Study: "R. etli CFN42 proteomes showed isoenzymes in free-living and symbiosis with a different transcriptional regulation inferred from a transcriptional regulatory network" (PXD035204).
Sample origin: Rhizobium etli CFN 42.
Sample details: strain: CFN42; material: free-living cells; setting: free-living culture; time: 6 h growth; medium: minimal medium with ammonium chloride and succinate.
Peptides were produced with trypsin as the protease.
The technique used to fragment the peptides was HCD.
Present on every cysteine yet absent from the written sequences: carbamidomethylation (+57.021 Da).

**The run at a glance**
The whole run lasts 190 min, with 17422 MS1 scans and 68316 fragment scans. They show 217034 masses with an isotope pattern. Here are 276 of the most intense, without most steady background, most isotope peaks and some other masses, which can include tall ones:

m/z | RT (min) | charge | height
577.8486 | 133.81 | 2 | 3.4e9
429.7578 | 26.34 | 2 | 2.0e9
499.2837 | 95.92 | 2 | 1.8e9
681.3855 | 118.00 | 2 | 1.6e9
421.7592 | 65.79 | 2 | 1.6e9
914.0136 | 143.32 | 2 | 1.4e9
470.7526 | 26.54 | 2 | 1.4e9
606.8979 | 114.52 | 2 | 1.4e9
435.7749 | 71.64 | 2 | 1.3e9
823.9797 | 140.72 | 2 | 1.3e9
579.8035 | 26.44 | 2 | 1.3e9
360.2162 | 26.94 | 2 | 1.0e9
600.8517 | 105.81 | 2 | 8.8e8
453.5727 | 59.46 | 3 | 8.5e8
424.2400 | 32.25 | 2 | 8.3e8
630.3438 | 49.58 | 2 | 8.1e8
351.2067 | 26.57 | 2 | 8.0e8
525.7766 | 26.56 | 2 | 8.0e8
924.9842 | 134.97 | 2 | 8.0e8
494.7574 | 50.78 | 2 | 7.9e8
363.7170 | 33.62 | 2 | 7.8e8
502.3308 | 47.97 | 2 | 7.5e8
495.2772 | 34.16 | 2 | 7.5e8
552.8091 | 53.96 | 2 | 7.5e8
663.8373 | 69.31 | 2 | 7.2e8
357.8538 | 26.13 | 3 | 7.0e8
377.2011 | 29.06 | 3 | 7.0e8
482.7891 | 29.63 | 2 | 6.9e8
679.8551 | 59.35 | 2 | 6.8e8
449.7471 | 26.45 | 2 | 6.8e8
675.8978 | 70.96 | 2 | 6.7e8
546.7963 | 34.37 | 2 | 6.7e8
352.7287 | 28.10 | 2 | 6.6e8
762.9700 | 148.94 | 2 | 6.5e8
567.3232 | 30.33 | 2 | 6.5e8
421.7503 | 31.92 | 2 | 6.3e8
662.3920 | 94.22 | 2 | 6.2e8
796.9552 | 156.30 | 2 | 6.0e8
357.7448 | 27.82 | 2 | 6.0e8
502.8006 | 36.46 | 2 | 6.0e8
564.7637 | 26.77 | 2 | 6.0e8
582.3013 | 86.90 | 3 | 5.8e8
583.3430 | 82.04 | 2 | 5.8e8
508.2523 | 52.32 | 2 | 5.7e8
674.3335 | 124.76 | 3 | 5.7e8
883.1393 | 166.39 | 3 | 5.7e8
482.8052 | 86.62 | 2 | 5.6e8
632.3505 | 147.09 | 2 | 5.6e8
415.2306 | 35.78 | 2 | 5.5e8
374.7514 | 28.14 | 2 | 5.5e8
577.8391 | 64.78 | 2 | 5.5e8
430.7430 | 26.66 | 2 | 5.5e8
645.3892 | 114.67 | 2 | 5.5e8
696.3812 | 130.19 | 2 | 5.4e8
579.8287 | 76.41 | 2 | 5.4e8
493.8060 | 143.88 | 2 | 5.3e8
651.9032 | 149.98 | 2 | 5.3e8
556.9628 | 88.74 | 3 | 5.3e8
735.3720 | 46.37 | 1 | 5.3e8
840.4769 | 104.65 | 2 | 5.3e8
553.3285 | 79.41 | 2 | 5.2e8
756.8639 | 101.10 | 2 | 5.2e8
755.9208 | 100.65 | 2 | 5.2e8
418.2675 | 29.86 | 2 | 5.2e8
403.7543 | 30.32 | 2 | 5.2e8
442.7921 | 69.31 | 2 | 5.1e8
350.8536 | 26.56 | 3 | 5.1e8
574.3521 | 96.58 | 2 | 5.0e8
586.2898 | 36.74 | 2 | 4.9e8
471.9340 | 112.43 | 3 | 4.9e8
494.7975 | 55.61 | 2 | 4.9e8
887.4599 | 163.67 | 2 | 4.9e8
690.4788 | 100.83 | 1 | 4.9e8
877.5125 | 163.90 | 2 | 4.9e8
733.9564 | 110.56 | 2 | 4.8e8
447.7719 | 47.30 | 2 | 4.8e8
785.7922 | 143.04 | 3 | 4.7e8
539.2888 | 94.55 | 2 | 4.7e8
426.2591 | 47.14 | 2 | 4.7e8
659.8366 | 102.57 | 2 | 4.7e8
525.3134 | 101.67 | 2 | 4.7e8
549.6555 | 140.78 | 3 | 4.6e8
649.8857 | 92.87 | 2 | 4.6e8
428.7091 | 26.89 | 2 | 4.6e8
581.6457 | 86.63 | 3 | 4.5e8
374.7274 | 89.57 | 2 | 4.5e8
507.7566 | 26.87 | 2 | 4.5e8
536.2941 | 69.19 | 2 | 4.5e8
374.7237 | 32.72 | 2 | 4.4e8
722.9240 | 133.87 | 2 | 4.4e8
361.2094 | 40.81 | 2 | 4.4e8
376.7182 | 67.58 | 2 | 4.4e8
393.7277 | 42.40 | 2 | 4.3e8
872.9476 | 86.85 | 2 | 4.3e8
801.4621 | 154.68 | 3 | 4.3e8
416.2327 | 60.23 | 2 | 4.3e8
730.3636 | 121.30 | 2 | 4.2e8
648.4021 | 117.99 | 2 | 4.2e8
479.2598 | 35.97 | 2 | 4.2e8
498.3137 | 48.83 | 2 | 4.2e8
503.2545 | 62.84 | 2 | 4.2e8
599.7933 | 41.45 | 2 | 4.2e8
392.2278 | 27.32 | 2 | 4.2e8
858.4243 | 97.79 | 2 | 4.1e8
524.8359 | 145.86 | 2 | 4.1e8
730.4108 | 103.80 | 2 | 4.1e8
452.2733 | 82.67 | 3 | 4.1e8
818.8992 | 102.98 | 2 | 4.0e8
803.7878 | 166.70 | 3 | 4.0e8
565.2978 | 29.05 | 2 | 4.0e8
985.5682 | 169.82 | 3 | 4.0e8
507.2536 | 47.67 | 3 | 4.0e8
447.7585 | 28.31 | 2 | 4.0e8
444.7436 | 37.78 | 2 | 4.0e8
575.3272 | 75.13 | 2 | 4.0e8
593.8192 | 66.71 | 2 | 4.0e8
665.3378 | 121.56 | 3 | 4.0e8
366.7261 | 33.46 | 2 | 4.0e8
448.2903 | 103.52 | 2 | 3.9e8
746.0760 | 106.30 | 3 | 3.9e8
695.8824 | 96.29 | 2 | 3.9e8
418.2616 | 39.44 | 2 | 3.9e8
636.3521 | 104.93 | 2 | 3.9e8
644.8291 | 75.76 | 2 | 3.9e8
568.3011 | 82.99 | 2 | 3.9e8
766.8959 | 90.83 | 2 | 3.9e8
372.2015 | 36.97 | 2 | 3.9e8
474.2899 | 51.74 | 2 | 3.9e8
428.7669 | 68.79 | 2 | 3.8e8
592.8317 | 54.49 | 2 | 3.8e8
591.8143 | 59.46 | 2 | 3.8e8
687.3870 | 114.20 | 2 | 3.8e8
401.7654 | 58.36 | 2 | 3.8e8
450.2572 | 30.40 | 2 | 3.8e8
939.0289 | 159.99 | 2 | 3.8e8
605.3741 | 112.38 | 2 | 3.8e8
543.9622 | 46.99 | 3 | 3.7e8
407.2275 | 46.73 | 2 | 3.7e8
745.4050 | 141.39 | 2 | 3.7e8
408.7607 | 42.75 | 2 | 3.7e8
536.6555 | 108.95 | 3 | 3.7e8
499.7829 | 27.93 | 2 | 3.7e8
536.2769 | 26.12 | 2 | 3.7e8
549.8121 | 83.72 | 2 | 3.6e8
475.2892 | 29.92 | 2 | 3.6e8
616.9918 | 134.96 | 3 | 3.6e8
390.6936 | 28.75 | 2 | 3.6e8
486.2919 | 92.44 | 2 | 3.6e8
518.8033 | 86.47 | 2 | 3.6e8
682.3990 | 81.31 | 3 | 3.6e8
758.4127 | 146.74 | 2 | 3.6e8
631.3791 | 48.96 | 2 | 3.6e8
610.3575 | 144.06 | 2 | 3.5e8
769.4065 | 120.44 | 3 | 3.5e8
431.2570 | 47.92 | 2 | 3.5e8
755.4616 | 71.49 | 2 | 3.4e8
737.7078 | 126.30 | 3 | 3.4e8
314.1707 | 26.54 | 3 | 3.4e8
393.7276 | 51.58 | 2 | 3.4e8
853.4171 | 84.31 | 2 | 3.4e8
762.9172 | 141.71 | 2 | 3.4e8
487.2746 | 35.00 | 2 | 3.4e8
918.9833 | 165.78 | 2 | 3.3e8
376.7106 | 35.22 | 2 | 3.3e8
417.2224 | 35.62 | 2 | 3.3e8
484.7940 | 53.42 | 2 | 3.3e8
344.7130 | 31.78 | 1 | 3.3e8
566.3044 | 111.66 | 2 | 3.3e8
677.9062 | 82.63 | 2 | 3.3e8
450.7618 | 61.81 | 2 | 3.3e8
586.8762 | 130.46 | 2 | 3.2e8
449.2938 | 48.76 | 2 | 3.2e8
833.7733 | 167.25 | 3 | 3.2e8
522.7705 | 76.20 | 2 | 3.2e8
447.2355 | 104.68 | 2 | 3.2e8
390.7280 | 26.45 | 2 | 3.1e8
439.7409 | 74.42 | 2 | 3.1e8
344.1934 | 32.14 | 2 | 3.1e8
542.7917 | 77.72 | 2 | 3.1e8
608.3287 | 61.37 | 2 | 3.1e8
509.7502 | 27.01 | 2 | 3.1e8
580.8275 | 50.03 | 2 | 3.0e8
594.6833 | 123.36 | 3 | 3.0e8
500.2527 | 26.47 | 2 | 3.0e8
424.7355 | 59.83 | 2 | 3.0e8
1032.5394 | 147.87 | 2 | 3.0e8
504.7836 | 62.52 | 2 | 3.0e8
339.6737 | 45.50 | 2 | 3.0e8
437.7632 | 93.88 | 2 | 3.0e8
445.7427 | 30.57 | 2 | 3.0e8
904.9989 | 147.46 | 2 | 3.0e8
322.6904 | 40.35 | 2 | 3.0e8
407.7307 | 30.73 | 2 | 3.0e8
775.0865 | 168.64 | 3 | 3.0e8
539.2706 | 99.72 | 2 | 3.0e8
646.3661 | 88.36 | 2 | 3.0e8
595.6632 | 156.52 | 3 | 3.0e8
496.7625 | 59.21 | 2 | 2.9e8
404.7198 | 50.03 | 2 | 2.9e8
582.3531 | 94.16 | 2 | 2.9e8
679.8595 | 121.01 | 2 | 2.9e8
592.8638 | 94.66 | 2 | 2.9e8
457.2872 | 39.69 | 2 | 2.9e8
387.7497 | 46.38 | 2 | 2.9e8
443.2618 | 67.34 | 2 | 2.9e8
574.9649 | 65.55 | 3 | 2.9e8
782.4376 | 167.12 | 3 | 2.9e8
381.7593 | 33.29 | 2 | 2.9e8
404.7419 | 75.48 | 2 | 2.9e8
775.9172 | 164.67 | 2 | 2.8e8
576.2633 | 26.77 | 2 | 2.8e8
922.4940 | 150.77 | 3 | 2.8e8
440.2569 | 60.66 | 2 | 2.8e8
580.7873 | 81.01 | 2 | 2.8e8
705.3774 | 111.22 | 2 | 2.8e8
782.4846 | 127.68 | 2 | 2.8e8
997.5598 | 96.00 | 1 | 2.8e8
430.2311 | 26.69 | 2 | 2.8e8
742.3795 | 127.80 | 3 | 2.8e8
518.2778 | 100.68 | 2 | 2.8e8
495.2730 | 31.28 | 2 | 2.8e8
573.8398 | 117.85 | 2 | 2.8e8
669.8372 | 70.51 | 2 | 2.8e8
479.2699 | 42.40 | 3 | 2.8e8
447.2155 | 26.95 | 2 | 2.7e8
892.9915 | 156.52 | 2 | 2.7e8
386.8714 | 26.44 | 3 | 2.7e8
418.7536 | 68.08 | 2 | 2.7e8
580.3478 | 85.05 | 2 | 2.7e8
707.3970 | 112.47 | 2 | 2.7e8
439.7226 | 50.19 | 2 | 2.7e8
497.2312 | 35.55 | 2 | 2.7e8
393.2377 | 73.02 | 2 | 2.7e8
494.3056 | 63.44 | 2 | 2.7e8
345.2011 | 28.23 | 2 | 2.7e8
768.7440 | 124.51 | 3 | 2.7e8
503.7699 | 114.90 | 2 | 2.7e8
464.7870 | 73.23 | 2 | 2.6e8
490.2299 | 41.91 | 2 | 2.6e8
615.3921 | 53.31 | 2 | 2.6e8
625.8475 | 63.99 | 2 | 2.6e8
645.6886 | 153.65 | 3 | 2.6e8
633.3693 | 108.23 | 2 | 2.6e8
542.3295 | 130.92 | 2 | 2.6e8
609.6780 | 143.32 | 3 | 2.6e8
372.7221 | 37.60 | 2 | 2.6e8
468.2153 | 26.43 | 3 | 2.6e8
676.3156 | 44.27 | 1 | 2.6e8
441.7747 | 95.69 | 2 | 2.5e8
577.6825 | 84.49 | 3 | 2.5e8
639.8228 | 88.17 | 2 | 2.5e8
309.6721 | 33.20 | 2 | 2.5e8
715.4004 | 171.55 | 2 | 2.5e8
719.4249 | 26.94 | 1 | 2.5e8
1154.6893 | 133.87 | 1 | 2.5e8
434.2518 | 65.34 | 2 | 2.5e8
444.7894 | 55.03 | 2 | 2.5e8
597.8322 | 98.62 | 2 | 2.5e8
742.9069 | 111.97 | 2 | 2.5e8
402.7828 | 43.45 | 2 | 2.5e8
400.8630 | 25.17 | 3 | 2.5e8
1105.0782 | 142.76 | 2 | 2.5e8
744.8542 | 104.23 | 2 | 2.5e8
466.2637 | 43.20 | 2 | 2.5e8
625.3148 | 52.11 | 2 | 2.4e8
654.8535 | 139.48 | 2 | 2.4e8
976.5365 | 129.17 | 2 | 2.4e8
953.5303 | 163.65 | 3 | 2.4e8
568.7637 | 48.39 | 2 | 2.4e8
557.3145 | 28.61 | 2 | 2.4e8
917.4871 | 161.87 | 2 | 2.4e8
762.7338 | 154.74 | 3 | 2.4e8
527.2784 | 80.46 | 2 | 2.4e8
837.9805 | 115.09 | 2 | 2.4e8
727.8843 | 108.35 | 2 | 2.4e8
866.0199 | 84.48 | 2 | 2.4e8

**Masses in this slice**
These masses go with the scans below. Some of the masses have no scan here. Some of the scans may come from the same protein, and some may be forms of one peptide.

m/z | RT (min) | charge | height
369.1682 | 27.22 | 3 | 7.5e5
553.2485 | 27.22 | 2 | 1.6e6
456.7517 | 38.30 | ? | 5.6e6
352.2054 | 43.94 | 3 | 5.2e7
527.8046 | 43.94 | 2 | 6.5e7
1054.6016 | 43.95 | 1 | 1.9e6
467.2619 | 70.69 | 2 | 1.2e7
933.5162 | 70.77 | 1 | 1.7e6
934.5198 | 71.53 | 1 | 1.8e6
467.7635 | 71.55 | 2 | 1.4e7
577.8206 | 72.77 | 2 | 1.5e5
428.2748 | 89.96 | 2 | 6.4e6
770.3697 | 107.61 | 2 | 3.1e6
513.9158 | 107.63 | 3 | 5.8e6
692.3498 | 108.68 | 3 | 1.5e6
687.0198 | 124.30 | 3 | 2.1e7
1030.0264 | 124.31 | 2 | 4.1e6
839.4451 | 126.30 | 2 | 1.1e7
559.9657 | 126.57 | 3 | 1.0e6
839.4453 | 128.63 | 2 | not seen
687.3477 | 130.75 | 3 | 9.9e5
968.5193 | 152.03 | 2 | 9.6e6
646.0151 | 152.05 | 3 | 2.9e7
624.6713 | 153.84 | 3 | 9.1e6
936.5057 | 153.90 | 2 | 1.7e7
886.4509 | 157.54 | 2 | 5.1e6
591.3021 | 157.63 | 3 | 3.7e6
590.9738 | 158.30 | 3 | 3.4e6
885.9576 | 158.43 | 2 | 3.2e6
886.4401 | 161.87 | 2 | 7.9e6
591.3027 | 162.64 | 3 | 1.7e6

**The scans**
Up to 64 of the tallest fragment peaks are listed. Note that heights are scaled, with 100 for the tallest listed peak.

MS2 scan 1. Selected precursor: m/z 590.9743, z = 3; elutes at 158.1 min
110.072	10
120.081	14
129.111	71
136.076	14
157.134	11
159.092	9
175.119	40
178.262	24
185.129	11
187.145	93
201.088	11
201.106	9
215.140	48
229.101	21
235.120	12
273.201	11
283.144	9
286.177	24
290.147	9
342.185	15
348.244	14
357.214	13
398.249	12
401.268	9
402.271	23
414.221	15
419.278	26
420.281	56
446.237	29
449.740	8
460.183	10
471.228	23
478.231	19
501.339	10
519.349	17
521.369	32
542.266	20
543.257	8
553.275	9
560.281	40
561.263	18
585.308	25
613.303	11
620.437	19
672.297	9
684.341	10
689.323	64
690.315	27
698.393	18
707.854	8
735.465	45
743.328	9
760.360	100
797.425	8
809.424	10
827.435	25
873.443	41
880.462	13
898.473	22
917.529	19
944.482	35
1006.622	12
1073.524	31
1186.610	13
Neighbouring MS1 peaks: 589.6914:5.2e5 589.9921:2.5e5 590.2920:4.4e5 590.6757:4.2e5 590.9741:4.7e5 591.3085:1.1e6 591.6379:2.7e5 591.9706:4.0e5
Explained peaks: y7 (760.360); a2 (187.145); y6 (689.323); b2 (215.140); y8 (873.443); y1 (175.119); y5 (560.281); y9 (944.482); y10 (1073.524); y4 (446.237); b8 (827.435); b6 (585.308); b3 (286.177); PMIE internal (471.228); b9 (898.473); PM internal (229.101); y5-H2O (542.266); b7 (698.393); PMI internal (342.185); b4 (357.214); b9-H2O (880.462); y11 (1186.610); LA-CO internal (157.134); EA internal (201.088); LA internal (185.129); b8-H2O (809.424); PM-CO internal (201.106); y2 (290.147); y6-NH3 (672.297); y7-NH3 (743.328); y13++ (707.854); y5-NH3 (543.257)
Best match: TLAAPMIEALAENGVDR (99%)

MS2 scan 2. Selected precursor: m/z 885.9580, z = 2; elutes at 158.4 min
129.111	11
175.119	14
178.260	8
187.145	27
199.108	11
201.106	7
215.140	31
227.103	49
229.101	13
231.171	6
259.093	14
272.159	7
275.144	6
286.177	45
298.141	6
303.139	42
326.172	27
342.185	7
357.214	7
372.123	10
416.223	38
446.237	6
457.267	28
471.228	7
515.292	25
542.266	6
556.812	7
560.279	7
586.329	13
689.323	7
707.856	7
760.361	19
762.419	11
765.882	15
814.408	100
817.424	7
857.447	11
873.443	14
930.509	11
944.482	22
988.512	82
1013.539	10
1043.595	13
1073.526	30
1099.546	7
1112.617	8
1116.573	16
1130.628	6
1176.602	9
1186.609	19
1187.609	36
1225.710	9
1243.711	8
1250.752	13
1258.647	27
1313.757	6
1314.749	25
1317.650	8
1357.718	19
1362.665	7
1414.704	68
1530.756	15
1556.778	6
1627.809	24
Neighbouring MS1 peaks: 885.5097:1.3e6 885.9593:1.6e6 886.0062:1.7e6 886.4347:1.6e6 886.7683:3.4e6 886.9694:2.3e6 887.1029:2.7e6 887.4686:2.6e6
The same neutral mass as scan 1, in a different charge state and at about the same time. The peaks in common include that scan's y5, y6, y7, y8, y9, y10, y11 and y13++.
Explained peaks: y13 (1414.704); b3 (286.177); b2 (215.140); y10 (1073.526); a2 (187.145); y9 (944.482); y11 (1186.609); y7 (760.361); y1 (175.119); y8 (873.443); y12 (1317.650); y13++ (707.856); y5 (560.279); y6 (689.323); b4 (357.214); PMI internal (342.185); PMIE internal (471.228); y5-H2O (542.266); y4 (446.237); y15 (1556.778)
Best match: TLAAPMIEALAENGVDR (99%)

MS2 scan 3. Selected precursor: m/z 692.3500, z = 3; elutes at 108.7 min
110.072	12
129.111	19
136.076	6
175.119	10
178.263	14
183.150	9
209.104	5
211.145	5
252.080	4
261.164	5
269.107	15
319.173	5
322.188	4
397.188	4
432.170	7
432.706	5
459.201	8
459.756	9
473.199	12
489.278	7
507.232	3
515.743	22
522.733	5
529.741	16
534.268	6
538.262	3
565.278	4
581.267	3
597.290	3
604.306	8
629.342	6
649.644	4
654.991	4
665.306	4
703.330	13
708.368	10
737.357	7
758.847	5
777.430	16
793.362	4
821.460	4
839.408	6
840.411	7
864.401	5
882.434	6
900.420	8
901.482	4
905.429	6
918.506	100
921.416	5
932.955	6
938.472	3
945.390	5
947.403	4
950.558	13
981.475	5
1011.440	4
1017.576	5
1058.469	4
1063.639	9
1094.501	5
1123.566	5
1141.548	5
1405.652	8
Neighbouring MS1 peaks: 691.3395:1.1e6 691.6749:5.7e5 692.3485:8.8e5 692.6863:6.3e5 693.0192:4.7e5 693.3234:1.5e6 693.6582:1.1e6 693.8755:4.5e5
Explained peaks: y8 (918.506); b9++ (529.741); Imm-H (110.072); y1 (175.119); y6 (708.368); a2 (183.150); y8++ (459.756); y16++ (932.955); Imm-Y (136.076); y15++ (882.434); b2 (211.145); y17++ (981.475); y9 (1017.576); b8 (921.416); y7 (821.460); y8-NH3 (901.482); b9 (1058.469); y4 (538.262)
Best match: LPTGYM(+15.99)QNHVPLGLYAER (99%)

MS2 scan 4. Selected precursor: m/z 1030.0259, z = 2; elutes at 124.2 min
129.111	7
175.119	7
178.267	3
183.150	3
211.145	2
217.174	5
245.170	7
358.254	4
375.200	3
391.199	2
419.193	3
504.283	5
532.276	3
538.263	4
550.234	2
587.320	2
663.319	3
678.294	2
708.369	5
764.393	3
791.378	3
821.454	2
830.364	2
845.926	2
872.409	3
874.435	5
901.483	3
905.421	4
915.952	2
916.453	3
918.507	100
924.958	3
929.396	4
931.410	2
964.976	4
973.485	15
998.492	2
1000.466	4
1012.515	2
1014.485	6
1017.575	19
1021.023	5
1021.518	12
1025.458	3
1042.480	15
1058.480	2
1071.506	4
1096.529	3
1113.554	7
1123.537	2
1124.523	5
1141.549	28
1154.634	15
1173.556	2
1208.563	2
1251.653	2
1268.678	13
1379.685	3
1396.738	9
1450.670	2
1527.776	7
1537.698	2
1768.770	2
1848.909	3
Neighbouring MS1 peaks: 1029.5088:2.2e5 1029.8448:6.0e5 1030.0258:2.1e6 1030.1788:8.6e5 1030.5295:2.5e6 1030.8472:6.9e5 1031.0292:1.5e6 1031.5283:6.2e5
Compared with scan 3, this peptide measures about 15.99 Da lighter. Shared peaks include that scan's b2, y1, y4, y6, y7, y8 and y9. Shifted by that mass, divided by the ion's charge: that scan's b8 to 905.421, b9 to 1042.480, y15++ to 874.435, y16++ to 924.958, y17++ to 973.485.
Explained peaks: y8 (918.507); b10 (1141.549); y9 (1017.575); b9 (1042.480); y10 (1154.634); y17++ (973.485); y11 (1268.678); prec-NH3++ (1021.518); y12 (1396.738); y1 (175.119); a10 (1113.554); y13 (1527.776); a9 (1014.485); y6 (708.369); prec-H2O++ (1021.023); y15++ (874.435); b10-NH3 (1124.523); a5 (504.283); y4 (538.263); y17-NH3++ (964.976); b8 (905.421); y13++ (764.393); y16++ (924.958); y16 (1848.909); PTGY internal (419.193); b7 (791.378); b5 (532.276); y3 (375.200); y16-NH3++ (916.453); y8-NH3 (901.483); a2 (183.150); b6 (663.319); b9-NH3 (1025.458); y7 (821.454); b2 (211.145); PTGYMQ internal (678.294); PTGYM internal (550.234); y16-H2O++ (915.952); b10-H2O (1123.537); y11-NH3 (1251.653); y14++ (845.926)
Best match: LPTGYMQNHVPLGLYAER (99%)

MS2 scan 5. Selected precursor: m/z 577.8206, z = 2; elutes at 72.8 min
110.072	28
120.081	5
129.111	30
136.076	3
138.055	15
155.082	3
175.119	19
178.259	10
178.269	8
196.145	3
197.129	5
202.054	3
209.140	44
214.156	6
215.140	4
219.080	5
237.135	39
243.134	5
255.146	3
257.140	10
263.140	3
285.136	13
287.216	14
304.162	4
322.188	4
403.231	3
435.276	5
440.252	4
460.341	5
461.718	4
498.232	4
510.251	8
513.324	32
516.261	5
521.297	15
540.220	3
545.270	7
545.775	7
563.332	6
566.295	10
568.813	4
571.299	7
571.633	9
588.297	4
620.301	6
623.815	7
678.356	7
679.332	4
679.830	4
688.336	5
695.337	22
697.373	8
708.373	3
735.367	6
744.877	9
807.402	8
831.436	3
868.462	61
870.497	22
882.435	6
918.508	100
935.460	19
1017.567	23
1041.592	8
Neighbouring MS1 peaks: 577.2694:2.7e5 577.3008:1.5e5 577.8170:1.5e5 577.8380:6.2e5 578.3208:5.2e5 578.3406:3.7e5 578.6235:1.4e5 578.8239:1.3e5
Relative to scan 4, the neutral mass is about 904.41 Da lighter. The peaks in common include scan 4's y1, y6, y8 and y9. Moved by the same mass: scan 4's b10 to 237.135 (b2 here).
Explained peaks: y8 (918.508); a2 (209.140); b2 (237.135); Imm-H (110.072); y9 (1017.567); y1 (175.119); y2 (304.162); prec-H2O++ (568.813); Imm-Y (136.076); y6 (708.373)
Best match: HVPLGLYAER (98%)

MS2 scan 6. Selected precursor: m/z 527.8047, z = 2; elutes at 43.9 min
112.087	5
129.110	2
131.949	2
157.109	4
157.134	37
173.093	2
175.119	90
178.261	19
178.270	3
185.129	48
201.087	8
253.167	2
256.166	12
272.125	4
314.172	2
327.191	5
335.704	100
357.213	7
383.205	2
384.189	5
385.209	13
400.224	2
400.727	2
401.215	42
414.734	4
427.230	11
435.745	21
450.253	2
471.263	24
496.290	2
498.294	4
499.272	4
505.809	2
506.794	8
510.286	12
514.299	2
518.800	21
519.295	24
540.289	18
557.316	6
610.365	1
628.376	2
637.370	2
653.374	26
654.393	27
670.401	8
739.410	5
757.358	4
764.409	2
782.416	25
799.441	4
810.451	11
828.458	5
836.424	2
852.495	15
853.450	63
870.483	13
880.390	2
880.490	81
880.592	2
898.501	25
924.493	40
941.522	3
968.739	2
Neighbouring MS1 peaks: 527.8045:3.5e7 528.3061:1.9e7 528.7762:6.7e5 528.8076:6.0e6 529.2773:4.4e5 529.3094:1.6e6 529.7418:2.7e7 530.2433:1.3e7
Explained peaks: y5++ (335.704); y1 (175.119); b8 (880.490); y7-NH3 (853.450); b2 (185.129); y3 (401.215); y8-NH3 (924.493); a2 (157.134); b6 (654.393); y5-NH3 (653.374); y6-NH3 (782.416); y8++ (471.263); prec-NH3++ (519.295); y7++ (435.745); prec-H2O++ (518.800); y4-NH3 (540.289); a8 (852.495); b4 (385.209); y7 (870.483); b3 (256.166); y7-NH3++ (427.230); y5 (670.401); AE internal (201.087); a4 (357.213); y4 (557.316); y3-NH3 (384.189); y5-NH3++ (327.191); Imm-R-NH3 (112.087); y1-H2O (157.109); AAE internal (272.125); b5 (498.294); y6 (799.441); y8 (941.522); ELRP internal (496.290); AEL internal (314.172); b6-NH3 (637.370); y6++ (400.224); AE-CO internal (173.093); y3-H2O (383.205)
Best match: LAAELRPER (99%)

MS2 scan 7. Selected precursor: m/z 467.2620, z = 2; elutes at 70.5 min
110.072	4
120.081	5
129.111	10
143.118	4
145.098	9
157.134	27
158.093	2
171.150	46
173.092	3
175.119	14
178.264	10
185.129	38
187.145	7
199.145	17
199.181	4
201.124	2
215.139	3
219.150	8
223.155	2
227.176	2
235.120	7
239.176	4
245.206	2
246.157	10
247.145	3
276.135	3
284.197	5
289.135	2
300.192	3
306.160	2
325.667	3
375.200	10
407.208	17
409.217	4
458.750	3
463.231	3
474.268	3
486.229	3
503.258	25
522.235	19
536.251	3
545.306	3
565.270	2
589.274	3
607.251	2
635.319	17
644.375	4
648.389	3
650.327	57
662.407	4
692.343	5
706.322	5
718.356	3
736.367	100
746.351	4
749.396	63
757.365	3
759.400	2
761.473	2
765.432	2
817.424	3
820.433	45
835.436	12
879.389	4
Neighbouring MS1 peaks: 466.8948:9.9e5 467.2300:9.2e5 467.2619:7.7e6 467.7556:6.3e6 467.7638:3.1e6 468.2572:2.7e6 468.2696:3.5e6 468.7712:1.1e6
Explained peaks: y6 (749.396); y5 (650.327); y7 (820.433); b2 (185.129); a2 (157.134); y4 (503.258); y1 (175.119); y2 (246.157); y3 (375.200); VF-CO internal (219.150); Imm-F (120.081); b3 (284.197); y5++ (325.667); VF internal (247.145); prec-NH3++ (458.750); FQ internal (276.135); y4-NH3 (486.229); y1-NH3 (158.093); b7 (759.400)
Best match: IAVFQEAR (99%)
Likely interfering peptide: VVTLDTMR, 2+, precursor 467.76. Ions: b2 (199.145); b3 (300.192); y2 (306.160); y3 (407.208); y4 (522.235); y5 (635.319); y6 (736.367); y7 (835.436)

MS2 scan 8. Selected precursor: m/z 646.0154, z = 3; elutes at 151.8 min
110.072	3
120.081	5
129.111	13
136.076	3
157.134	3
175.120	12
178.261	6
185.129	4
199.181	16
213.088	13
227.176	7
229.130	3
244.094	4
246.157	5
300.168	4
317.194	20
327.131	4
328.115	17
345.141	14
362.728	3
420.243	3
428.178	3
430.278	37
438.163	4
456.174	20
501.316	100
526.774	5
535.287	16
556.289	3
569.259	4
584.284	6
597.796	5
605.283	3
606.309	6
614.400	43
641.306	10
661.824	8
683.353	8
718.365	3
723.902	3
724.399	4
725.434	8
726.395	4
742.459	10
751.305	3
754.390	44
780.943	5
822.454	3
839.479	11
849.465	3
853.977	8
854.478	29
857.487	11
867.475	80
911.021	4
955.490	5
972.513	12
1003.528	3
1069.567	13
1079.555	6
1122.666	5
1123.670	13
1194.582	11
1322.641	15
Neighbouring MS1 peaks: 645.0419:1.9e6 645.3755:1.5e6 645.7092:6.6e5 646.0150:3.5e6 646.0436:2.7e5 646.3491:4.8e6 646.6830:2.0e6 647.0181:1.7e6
Explained peaks: y5 (501.316); b8 (867.475); b7 (754.390); y6 (614.400); y4 (430.278); PDDQ internal (456.174); y3 (317.194); PDD internal (328.115); y10++ (535.287); b12 (1322.641); y10 (1069.567); PD internal (213.088); y1 (175.120); y9 (972.513); b11 (1194.582); y8 (857.487); y8-H2O (839.479); y7 (742.459); y7-NH3 (725.434); b6 (683.353); b12++ (661.824); b10 (1079.555); y2 (246.157); Imm-F (120.081); y10-NH3++ (526.774); y9-NH3 (955.490); b11++ (597.796); PDDQL internal (569.259); DQ internal (244.094); y3-NH3 (300.168); a7 (726.395); AL internal (185.129); b13++ (718.365); Imm-H (110.072); y8-H2O++ (420.243); AL-CO internal (157.134); b8-H2O (849.465); y2-NH3 (229.130)
Best match: IGLDHFALPDDQLAIAAR (98%)

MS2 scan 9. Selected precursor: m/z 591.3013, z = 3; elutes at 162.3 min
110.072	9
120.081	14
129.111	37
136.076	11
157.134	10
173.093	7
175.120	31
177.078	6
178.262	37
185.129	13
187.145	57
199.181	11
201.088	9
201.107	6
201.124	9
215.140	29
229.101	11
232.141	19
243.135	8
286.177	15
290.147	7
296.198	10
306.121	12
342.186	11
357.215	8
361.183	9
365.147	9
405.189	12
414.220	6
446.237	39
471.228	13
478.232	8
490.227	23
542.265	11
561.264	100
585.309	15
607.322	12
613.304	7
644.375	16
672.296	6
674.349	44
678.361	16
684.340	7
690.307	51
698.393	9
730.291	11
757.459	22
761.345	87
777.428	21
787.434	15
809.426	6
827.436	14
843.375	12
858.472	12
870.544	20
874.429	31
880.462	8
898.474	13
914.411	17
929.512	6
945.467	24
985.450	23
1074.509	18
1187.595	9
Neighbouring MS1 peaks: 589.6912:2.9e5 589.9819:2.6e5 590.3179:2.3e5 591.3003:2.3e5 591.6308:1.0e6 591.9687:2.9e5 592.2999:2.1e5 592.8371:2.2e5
Compared with scan 2, the neutral mass is about 0.98 Da heavier. Shared peaks include scan 2's b2, b3, b4, y1 and y4. Moved by the same mass: that scan's y5 to 561.264, y6 to 690.307, y7 to 761.345, y8 to 874.429, y9 to 945.467.
Explained peaks: y5 (561.264); y7 (761.345); a2 (187.145); y6 (690.307); y4 (446.237); y1 (175.120); y8 (874.429); b2 (215.140); y9 (945.467); y10 (1074.509); b6 (585.309); b3 (286.177); b8 (827.436); PMIE internal (471.228); b9 (898.474); LA internal (185.129); PMIEA internal (542.265); PMI internal (342.186); PM internal (229.101); LA-CO internal (157.134); EA internal (201.088); y11 (1187.595); b7 (698.393); IE internal (243.135); b4 (357.215); b9-H2O (880.462); y2 (290.147); EA-CO internal (173.093); PM-CO internal (201.107); y6-H2O (672.296); b8-H2O (809.426)
Best match: TLAAPMIEALAEN(+0.98)GVDR (99%)

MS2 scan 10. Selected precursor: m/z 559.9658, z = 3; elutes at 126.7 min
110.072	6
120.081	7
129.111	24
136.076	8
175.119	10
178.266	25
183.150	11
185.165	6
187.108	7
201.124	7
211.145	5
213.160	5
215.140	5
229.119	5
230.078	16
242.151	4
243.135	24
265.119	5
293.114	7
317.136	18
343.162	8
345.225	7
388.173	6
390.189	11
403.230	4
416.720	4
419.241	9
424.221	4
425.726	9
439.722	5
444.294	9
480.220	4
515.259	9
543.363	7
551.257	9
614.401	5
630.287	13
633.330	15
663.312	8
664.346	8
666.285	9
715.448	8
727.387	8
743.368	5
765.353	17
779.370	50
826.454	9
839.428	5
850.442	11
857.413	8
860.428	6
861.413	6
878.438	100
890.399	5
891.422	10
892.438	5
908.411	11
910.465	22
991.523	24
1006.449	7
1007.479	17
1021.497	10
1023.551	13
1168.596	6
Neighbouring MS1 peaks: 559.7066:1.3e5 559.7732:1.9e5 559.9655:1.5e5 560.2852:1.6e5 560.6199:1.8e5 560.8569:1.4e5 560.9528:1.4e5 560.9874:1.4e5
Explained peaks: y1 (175.119); y4 (444.294); y7 (715.448); y5 (543.363); y3 (345.225); Imm-F (120.081); y6 (614.401); b2 (242.151)
Best match: LQSFEQTETAVVGLR (90%)

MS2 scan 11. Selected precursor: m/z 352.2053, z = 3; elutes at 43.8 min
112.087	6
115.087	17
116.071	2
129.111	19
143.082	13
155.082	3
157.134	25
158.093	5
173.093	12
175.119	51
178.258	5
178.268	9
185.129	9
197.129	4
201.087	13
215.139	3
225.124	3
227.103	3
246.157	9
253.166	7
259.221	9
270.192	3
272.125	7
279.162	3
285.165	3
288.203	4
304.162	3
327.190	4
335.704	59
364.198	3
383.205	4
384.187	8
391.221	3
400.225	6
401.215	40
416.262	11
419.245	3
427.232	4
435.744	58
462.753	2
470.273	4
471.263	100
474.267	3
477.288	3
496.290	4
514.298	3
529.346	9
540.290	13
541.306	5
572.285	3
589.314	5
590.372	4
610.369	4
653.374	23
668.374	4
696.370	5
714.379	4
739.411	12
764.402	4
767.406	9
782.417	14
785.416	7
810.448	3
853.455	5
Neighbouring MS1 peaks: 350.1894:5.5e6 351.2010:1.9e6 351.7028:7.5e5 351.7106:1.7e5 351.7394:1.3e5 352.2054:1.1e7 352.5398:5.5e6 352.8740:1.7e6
The same neutral mass as scan 6, at another charge and at about the same time. Shared peaks include scan 6's b2, y1, y3, y5++, y6++, y7++ and y8++.
Explained peaks: y8++ (471.263); y5++ (335.704); y7++ (435.744); y1 (175.119); y3 (401.215); a2 (157.134); y5-NH3 (653.374); AA-CO internal (115.087); y6-NH3 (782.417); y4-NH3 (540.290); AA internal (143.082); AE internal (201.087); AE-CO internal (173.093); b2 (185.129); y3-NH3 (384.187); AAE internal (272.125); Imm-R-NH3 (112.087); y6++ (400.225); y1-NH3 (158.093); y7-NH3 (853.455); y7-NH3++ (427.232); y5-NH3++ (327.190); y3-H2O (383.205); ELRP internal (496.290); AELR internal (470.273); PE internal (227.103); y2 (304.162); y6-H2O++ (391.221); y4++ (279.162); LR internal (270.192); y8-NH3++ (462.753)
Best match: LAAELRPER (99%)

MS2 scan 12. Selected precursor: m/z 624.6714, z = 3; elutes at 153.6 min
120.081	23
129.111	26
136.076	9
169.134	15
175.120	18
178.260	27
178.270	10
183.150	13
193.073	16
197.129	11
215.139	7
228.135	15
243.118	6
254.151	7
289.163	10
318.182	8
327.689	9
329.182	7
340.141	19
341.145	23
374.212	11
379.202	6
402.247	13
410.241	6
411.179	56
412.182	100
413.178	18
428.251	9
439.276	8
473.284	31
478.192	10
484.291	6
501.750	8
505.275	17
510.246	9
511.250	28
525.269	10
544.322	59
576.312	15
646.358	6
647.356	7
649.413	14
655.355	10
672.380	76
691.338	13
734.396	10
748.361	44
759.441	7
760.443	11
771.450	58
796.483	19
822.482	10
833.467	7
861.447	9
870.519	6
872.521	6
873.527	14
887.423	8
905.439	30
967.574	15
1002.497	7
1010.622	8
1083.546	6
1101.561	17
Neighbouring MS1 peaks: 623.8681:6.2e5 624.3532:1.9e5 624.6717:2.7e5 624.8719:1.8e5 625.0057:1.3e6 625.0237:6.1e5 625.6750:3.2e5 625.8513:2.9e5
Explained peaks: y6 (672.380); y5 (544.322); y7 (771.450); y4 (473.284); b9 (905.439); Imm-F (120.081); y1 (175.120); b11 (1101.561); y9 (967.574); y3 (402.247); QSFD internal (478.192); y6-NH3 (655.355); y2 (289.163); b5 (428.251); b9-H2O (887.423); b3-H2O (254.151); b4 (329.182); b10 (1002.497); b5-H2O (410.241); y8 (870.519); b11-H2O (1083.546); y9++ (484.291)
Best match: ASLGVQSFDPVVQAAINR (99%)

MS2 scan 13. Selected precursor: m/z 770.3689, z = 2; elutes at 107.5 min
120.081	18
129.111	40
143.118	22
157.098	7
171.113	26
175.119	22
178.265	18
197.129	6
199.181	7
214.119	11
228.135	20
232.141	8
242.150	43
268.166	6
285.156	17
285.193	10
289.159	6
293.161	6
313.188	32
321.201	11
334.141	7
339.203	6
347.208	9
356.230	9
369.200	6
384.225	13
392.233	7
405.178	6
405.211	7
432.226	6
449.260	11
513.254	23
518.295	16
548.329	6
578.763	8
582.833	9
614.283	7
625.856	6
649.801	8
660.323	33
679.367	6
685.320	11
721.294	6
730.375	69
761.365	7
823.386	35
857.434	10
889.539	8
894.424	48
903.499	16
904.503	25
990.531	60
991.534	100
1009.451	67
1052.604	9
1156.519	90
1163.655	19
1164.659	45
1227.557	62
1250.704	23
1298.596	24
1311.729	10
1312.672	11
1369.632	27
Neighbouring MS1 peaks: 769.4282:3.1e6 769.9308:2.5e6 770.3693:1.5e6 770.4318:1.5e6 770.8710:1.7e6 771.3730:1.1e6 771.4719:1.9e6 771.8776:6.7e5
Explained peaks: y10 (1156.519); y9 (1009.451); y11 (1227.557); y8 (894.424); b3 (242.150); y7 (823.386); y6 (660.323); b4 (313.188); y13 (1369.632); b2 (171.113); y12 (1298.596); y5 (513.254); a2 (143.118); y1 (175.119); Imm-F (120.081); b5 (384.225); y13++ (685.320); AAA internal (214.119); a4 (285.193); a5 (356.230); y10++ (578.763); y12++ (649.801); y2 (232.141); y11++ (614.283); AFD internal (334.141); prec-H2O++ (761.365); y3 (369.200); AAFD internal (405.178)
Best match: AVAAAFDAYFGSHGR (99%)

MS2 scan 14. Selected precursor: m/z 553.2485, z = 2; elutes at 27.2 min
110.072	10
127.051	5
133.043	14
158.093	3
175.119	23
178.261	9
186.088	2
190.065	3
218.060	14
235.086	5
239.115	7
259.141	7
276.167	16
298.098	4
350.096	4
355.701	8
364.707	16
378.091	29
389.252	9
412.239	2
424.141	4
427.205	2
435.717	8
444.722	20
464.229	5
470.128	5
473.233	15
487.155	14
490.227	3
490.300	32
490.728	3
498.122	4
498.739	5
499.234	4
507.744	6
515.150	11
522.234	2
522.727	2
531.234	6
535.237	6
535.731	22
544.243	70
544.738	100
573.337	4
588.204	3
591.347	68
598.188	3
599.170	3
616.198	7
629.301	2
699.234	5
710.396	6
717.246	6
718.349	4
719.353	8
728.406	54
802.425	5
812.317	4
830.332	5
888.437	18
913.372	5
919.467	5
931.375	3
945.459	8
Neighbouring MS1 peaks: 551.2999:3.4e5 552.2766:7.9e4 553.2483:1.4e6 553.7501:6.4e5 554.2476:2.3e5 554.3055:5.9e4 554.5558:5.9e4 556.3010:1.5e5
Explained peaks: prec-NH3++ (544.738); prec-H2O++ (544.243); y5 (591.347); y6 (728.406); y4 (490.300); b3 (378.091); y1 (175.119); y7++ (444.722); y7 (888.437); y6++ (364.707); y2 (276.167); y8++ (473.233); b2 (218.060); a4 (487.155); a1 (133.043); b4 (515.150); Imm-H (110.072); y3 (389.252); y8 (945.459); y7-H2O++ (435.717); y6-H2O++ (355.701); HT internal (239.115); b5 (616.198); y2-NH3 (259.141); y6-H2O (710.396); b6 (717.246); b6-H2O (699.234); y8-H2O++ (464.229); b8-H2O (913.372); b7 (830.332); a3 (350.096); b7-H2O (812.317); CH internal (298.098); y5-H2O (573.337); y1-NH3 (158.093); a2 (190.065); a5 (588.204); b8 (931.375); b5-H2O (598.188)
Best match: CGCHTTITR (99%)

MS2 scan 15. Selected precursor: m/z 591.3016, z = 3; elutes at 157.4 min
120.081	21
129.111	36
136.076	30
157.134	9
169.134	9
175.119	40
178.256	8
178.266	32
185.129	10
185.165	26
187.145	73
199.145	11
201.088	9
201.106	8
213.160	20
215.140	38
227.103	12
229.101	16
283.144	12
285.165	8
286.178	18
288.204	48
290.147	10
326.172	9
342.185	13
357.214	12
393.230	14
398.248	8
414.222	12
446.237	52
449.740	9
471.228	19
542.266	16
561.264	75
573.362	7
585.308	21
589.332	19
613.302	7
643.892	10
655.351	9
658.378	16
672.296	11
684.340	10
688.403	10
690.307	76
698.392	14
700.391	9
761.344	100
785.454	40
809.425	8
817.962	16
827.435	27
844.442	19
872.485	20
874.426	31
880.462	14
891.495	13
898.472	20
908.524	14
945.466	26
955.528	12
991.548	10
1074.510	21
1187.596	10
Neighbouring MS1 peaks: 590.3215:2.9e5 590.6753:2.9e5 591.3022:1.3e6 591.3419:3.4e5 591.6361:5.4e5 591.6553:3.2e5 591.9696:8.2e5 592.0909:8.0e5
The same precursor as scan 9, but 5 min earlier. Recurring here: that scan's y4, y5, y6, y7, y8, y9, y10 and y11.
Explained peaks: y7 (761.344); y6 (690.307); y5 (561.264); a2 (187.145); y4 (446.237); y1 (175.119); b2 (215.140); y8 (874.426); b8 (827.435); y9 (945.466); y10 (1074.510); b6 (585.308); b9 (898.472); PMIE internal (471.228); b3 (286.178); PMIEA internal (542.266); PM internal (229.101); b7 (698.392); b9-H2O (880.462); PMI internal (342.185); b4 (357.214); y6-H2O (672.296); y2 (290.147); LA internal (185.129); y11 (1187.596); EA internal (201.088); PMIEAL internal (655.351); LA-CO internal (157.134); b8-H2O (809.425); PM-CO internal (201.106)
Best match: TLAAPMIEALAEN(+0.98)GVDR (99%)

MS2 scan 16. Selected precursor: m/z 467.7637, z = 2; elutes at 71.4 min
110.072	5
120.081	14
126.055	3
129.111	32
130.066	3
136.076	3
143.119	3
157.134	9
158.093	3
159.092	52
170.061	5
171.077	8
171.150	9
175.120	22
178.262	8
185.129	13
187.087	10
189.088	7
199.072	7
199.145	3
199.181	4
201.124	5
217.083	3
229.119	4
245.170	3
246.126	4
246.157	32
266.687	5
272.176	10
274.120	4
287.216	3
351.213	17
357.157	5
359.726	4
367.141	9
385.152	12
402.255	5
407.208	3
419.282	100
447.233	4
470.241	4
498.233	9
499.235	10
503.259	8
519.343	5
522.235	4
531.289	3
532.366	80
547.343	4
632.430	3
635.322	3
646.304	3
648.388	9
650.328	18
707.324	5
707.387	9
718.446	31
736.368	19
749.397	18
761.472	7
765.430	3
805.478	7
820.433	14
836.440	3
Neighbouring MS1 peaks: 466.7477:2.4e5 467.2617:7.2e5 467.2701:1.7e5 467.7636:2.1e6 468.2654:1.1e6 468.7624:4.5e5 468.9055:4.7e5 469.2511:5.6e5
Explained peaks: y2 (246.157); y1 (175.120); y6 (749.397); y5 (650.328); Imm-F (120.081); y7 (820.433); b2 (185.129); a2 (157.134); y4 (503.259); y1-NH3 (158.093)
Best match: IAVFQEAR selected as M+1 (99%)

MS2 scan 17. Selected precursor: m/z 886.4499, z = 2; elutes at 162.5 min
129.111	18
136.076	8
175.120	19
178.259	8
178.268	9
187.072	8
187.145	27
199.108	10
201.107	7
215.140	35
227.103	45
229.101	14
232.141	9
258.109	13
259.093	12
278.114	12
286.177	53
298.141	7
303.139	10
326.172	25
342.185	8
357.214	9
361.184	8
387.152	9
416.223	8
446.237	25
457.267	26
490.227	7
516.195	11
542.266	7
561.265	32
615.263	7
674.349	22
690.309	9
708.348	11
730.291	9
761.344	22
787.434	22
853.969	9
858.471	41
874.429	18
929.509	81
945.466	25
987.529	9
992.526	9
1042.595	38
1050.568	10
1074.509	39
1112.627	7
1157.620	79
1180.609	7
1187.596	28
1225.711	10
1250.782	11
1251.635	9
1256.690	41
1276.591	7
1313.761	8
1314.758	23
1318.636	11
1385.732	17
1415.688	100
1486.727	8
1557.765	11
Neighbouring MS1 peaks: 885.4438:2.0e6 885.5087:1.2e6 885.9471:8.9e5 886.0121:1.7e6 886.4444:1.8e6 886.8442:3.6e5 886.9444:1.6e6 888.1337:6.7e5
Same neutral mass as scan 15, at another charge, but 5 min later. Shared peaks include that scan's y4, y5, y6, y7, y8, y9, y10 and y11.
Explained peaks: y13 (1415.688); b3 (286.177); y10 (1074.509); b2 (215.140); y5 (561.265); y11 (1187.596); a2 (187.145); y9 (945.466); y4 (446.237); y7 (761.344); y1 (175.120); y8 (874.429); y12 (1318.636); y13++ (708.348); y15 (1557.765); N(+0.98)GVD internal (387.152); b4 (357.214); y6 (690.309); y14 (1486.727); PMI internal (342.185); PMIEA internal (542.266)
Best match: TLAAPMIEALAEN(+0.98)GVDR (99%)

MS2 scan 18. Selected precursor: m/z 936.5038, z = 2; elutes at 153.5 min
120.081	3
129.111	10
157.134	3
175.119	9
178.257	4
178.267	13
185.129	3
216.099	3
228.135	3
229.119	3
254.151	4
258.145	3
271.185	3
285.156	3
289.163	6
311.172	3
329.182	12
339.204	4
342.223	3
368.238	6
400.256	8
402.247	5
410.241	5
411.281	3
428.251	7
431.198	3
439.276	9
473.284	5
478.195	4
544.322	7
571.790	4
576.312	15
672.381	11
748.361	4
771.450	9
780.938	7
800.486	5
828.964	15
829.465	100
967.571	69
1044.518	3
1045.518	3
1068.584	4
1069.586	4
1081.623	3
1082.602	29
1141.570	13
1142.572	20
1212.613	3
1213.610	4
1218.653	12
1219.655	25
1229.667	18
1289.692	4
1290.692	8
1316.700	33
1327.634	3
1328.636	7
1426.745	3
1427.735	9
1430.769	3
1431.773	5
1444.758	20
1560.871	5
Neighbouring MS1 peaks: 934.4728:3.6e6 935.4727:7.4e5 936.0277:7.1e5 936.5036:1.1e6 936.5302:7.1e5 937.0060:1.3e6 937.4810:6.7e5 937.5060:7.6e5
Same neutral mass as scan 12, in a different charge state and at about the same time. The peaks in common include that scan's y1, y2, y3, y4, y5, y6, y7 and y9.
Explained peaks: y9 (967.571); y12 (1316.700); y10 (1082.602); y13 (1444.758); y11 (1229.667); b4 (329.182); y6 (672.381); y13-NH3 (1427.735); y1 (175.119); y7 (771.450); a5 (400.256); y5 (544.322); b5 (428.251); y2 (289.163); y4 (473.284); b5-H2O (410.241); y3 (402.247); b3-H2O (254.151); QSFD internal (478.195); VQ internal (228.135); y13-H2O (1426.745); AI internal (185.129); Imm-F (120.081); GVQ internal (285.156); b4-H2O (311.172); QS internal (216.099); SLG internal (258.145); AI-CO internal (157.134)
Best match: ASLGVQSFDPVVQAAINR (99%)

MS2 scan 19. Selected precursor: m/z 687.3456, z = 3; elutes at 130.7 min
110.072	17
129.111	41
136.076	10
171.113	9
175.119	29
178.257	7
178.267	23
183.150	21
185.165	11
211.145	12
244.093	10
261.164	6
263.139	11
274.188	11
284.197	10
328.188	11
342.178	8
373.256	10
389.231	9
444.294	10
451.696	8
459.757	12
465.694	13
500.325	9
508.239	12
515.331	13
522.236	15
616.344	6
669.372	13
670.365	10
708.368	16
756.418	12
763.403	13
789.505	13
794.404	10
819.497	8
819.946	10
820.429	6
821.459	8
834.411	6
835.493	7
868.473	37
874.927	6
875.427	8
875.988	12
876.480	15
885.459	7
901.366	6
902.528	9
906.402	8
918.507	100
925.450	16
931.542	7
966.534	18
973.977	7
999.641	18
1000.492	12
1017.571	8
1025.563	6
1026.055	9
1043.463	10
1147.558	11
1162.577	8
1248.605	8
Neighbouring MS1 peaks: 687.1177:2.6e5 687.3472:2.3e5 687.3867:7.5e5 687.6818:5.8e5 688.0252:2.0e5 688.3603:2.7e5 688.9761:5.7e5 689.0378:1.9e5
Explained peaks: y8 (918.507); y1 (175.119); a2 (183.150); Imm-H (110.072); y16++ (925.450); y6 (708.368); b9++ (522.236); b2 (211.145); y8++ (459.757); Imm-Y (136.076); a3 (284.197); b9 (1043.463); b8 (906.402); y9 (1017.571); y15++ isotope (875.427); y7 (821.459); y17++ (973.977); b15-H2O++ (834.411); y15++ (874.927)
Best match: LPTGYMQN(+0.98)HVPLGLYAER (50%); LPTGYMQ(+0.98)NHVPLGLYAER (45%)

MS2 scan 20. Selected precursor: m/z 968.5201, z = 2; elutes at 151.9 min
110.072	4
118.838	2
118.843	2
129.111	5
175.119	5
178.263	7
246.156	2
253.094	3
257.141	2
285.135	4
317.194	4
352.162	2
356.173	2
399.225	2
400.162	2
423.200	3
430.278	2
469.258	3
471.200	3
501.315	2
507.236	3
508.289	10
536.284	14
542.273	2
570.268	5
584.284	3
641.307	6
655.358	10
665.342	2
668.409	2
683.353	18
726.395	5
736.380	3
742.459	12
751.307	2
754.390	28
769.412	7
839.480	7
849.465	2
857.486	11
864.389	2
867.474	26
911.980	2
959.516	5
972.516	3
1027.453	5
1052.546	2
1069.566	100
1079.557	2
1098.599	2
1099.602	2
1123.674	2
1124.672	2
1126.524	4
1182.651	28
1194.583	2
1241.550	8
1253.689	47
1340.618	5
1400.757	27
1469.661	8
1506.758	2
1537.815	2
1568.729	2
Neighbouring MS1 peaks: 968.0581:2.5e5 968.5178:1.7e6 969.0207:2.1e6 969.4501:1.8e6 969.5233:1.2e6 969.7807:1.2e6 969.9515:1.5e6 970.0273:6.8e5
The same neutral mass as scan 8, in a different charge state and at about the same time. Shared peaks include that scan's y2, y3, y4, y5, y7, y8, y9 and y10.
Explained peaks: y10 (1069.566); y12 (1253.689); b7 (754.390); y11 (1182.651); y13 (1400.757); b8 (867.474); b6 (683.353); b5 (536.284); y7 (742.459); y8 (857.486); a5 (508.289); a6 (655.358); y8-H2O (839.480); y14++ (769.412); a7 (726.395); y1 (175.119); prec-H2O++ (959.516); Imm-H (110.072); y3 (317.194); HF internal (285.135); GLDH internal (423.200); b7-H2O (736.380); DH internal (253.094); DHFA internal (471.200); HFAL internal (469.258); y9 (972.516); y14 (1537.815); y5 (501.315); DHF internal (400.162); b11 (1194.583); y17++ (911.980); b8-H2O (849.465); y4 (430.278); b4 (399.225); b14 (1506.758); HFA internal (356.173); HF-CO internal (257.141); y10-NH3 (1052.546); b10 (1079.557); y2 (246.156); b6-H2O (665.342)
Best match: IGLDHFALPDDQLAIAAR (99%)
Likely interfering peptide: GNPTVEVDVYLEDGSMGR, 2+, precursor 969.45. Ions: y5 (507.236); y7 (751.307); y8 (864.389); y9 (1027.453); y10 (1126.524); y11 (1241.550); y12 (1340.618); y13 (1469.661); y14 (1568.729)

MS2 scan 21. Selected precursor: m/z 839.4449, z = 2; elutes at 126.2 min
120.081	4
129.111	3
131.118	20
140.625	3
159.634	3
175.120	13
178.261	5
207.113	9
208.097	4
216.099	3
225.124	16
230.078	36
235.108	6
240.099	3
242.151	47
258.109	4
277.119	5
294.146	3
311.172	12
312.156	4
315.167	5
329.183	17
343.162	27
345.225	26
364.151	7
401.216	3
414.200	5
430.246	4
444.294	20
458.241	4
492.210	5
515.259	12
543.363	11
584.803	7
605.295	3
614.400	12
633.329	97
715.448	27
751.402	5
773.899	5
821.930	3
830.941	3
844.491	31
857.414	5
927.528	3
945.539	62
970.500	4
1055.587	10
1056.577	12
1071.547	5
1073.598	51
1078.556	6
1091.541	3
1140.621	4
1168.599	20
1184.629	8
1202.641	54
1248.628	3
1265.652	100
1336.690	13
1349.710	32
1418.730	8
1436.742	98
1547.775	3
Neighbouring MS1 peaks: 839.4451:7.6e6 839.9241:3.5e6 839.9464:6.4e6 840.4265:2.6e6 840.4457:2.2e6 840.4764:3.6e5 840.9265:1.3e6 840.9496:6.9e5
The same neutral mass as scan 10, in a different charge state and at about the same time. Shared peaks include scan 10's b2, y1, y3, y4, y5, y6 and y7.
Explained peaks: y13 (1436.742); y9 (945.539); y11 (1202.641); y10 (1073.598); b2 (242.151); y12 (1349.710); y8 (844.491); y7 (715.448); y3 (345.225); y4 (444.294); b3 (329.183); b2-NH3 (225.124); y1 (175.120); y6 (614.400); b3-H2O (311.172); y10-NH3 (1056.577); y5 (543.363); y10-H2O (1055.587); SF-CO internal (207.113); y11-H2O (1184.629); y13-H2O (1418.730); SFE internal (364.151); SF internal (235.108); QSFE internal (492.210); y14-H2O++ (773.899); FE internal (277.119); b4-H2O (458.241); Imm-F (120.081); EQ internal (258.109); b3-NH3 (312.156); b5 (605.295); QS internal (216.099); y14-NH3 (1547.775); y9-H2O (927.528); EQ-H2O internal (240.099)
Best match: LQSFEQTETAVVGLR (99%)
Likely interfering peptide: DNIAPPTLNLDNPER, 2+, precursor 839.92. Ions: b2 (230.078); b3 (343.162); y3 (401.216); b4 (414.200); y4 (515.259); y7 (857.414); y8 (970.500); y9 (1071.547); y10 (1168.599); y11 (1265.652); y12 (1336.690)

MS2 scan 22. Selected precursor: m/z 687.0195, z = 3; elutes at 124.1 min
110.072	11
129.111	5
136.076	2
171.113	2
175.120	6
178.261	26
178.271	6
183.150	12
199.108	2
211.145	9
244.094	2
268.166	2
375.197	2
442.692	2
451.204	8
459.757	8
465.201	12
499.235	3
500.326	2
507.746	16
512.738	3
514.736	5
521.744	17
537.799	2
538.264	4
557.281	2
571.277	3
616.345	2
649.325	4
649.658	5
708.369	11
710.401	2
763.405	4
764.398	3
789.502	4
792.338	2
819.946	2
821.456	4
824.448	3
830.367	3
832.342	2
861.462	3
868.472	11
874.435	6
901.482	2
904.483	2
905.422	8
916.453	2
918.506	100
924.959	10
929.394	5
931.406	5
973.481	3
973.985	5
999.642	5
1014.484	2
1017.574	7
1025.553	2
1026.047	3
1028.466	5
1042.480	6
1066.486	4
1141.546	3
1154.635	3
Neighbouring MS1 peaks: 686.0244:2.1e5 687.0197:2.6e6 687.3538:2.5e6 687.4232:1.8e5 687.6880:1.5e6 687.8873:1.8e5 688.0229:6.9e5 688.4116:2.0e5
The same neutral mass as scan 4, at another charge and at about the same time. Shared peaks include scan 4's y7, y8, y9, y10, y13++, y15++, y16++ and y17++.
Explained peaks: y8 (918.506); b9++ (521.744); a2 (183.150); y6 (708.369); Imm-H (110.072); y16++ (924.959); b2 (211.145); b8 (905.422); y8++ (459.757); y9 (1017.574); b9 (1042.480); y1 (175.120); y15++ (874.435); y17+++ isotope (649.658); y17++ isotope (973.985); y7 (821.456); y17+++ (649.325); y4 (538.264); y13++ (764.398); b10 (1141.546); y10 (1154.635); y17++ (973.481); b10++ (571.277); b9-H2O++ (512.738); PT internal (199.108); LG internal (171.113); PLG internal (268.166); y3 (375.197); y8-NH3 (901.482); y16-NH3++ (916.453); Imm-Y (136.076); a9 (1014.484)
Best match: LPTGYMQNHVPLGLYAER (99%)

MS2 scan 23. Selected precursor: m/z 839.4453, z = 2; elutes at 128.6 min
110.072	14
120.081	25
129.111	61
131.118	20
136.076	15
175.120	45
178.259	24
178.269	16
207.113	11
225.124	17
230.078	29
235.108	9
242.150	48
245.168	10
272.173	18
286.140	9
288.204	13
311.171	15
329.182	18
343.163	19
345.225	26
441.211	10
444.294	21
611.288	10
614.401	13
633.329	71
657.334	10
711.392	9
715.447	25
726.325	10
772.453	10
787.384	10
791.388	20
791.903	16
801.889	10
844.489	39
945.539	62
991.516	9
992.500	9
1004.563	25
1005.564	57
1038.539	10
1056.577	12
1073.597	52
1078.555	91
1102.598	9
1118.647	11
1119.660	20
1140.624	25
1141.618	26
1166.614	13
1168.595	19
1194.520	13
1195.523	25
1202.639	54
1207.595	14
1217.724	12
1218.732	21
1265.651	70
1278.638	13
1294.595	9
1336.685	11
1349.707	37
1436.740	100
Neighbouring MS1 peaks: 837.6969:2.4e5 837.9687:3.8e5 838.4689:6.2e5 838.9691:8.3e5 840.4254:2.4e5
The same neutral mass as scan 10, at another charge, but 2 min later. Shared peaks include that scan's b2, y1, y3, y4, y6 and y7.
Explained peaks: y13 (1436.740); y9 (945.539); y11 (1202.639); y10 (1073.597); b2 (242.150); y1 (175.120); y8 (844.489); y12 (1349.707); y3 (345.225); y7 (715.447); Imm-F (120.081); y4 (444.294); b3 (329.182); b2-NH3 (225.124); b3-H2O (311.171); y2 (288.204); y6 (614.401); y10-NH3 (1056.577)
Best match: LQSFEQTETAVVGLR (99%)

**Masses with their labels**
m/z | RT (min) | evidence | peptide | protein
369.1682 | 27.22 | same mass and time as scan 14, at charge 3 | CGCHTTITR | hemNf
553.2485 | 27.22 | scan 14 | CGCHTTITR | hemNf
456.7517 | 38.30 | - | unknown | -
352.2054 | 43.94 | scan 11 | LAAELRPER | hemNf
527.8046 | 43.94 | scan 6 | LAAELRPER | hemNf
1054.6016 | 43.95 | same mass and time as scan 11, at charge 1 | LAAELRPER | hemNf
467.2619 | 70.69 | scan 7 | IAVFQEAR | hemNf
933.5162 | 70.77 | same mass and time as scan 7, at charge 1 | IAVFQEAR | hemNf
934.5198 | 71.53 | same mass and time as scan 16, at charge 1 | IAVFQEAR selected as M+1 | hemNf
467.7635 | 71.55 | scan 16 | IAVFQEAR selected as M+1 | hemNf
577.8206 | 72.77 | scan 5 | HVPLGLYAER | hemNf
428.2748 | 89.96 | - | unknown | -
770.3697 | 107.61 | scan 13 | AVAAAFDAYFGSHGR | hemNf
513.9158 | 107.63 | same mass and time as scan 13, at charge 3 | AVAAAFDAYFGSHGR | hemNf
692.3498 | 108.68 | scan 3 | LPTGYM(+15.99)QNHVPLGLYAER | hemNf
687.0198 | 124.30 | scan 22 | LPTGYMQNHVPLGLYAER | hemNf
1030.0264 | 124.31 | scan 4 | LPTGYMQNHVPLGLYAER | hemNf
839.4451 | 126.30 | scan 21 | LQSFEQTETAVVGLR | hemNf
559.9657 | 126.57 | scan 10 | LQSFEQTETAVVGLR | hemNf
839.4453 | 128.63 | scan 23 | LQSFEQTETAVVGLR | hemNf
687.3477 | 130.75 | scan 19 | LPTGYMQN(+0.98)HVPLGLYAER (site uncertain) | hemNf
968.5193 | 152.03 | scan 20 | IGLDHFALPDDQLAIAAR | hemNf
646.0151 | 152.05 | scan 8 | IGLDHFALPDDQLAIAAR | hemNf
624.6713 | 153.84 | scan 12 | ASLGVQSFDPVVQAAINR | hemNf
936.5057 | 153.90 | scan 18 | ASLGVQSFDPVVQAAINR | hemNf
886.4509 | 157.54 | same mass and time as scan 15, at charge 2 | TLAAPMIEALAEN(+0.98)GVDR | hemNf
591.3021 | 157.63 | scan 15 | TLAAPMIEALAEN(+0.98)GVDR | hemNf
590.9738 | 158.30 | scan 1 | TLAAPMIEALAENGVDR | hemNf
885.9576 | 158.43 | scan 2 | TLAAPMIEALAENGVDR | hemNf
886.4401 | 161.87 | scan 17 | TLAAPMIEALAEN(+0.98)GVDR | hemNf
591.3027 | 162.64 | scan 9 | TLAAPMIEALAEN(+0.98)GVDR | hemNf

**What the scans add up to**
- Scans 1, 2, 3, 4, 5, 6, 7, 8, 9, 10, 11, 12, 13, 14, 15, 16, 17, 18, 19, 20, 21, 22 and 23: 10 peptides of Coproporphyrinogen-III oxidase (hemNf, Q2JYC8). These scans cover residues 64-72, 146-195, 224-232, 281-298, 328-345, 418-425 and 430-444 of its 450 residues.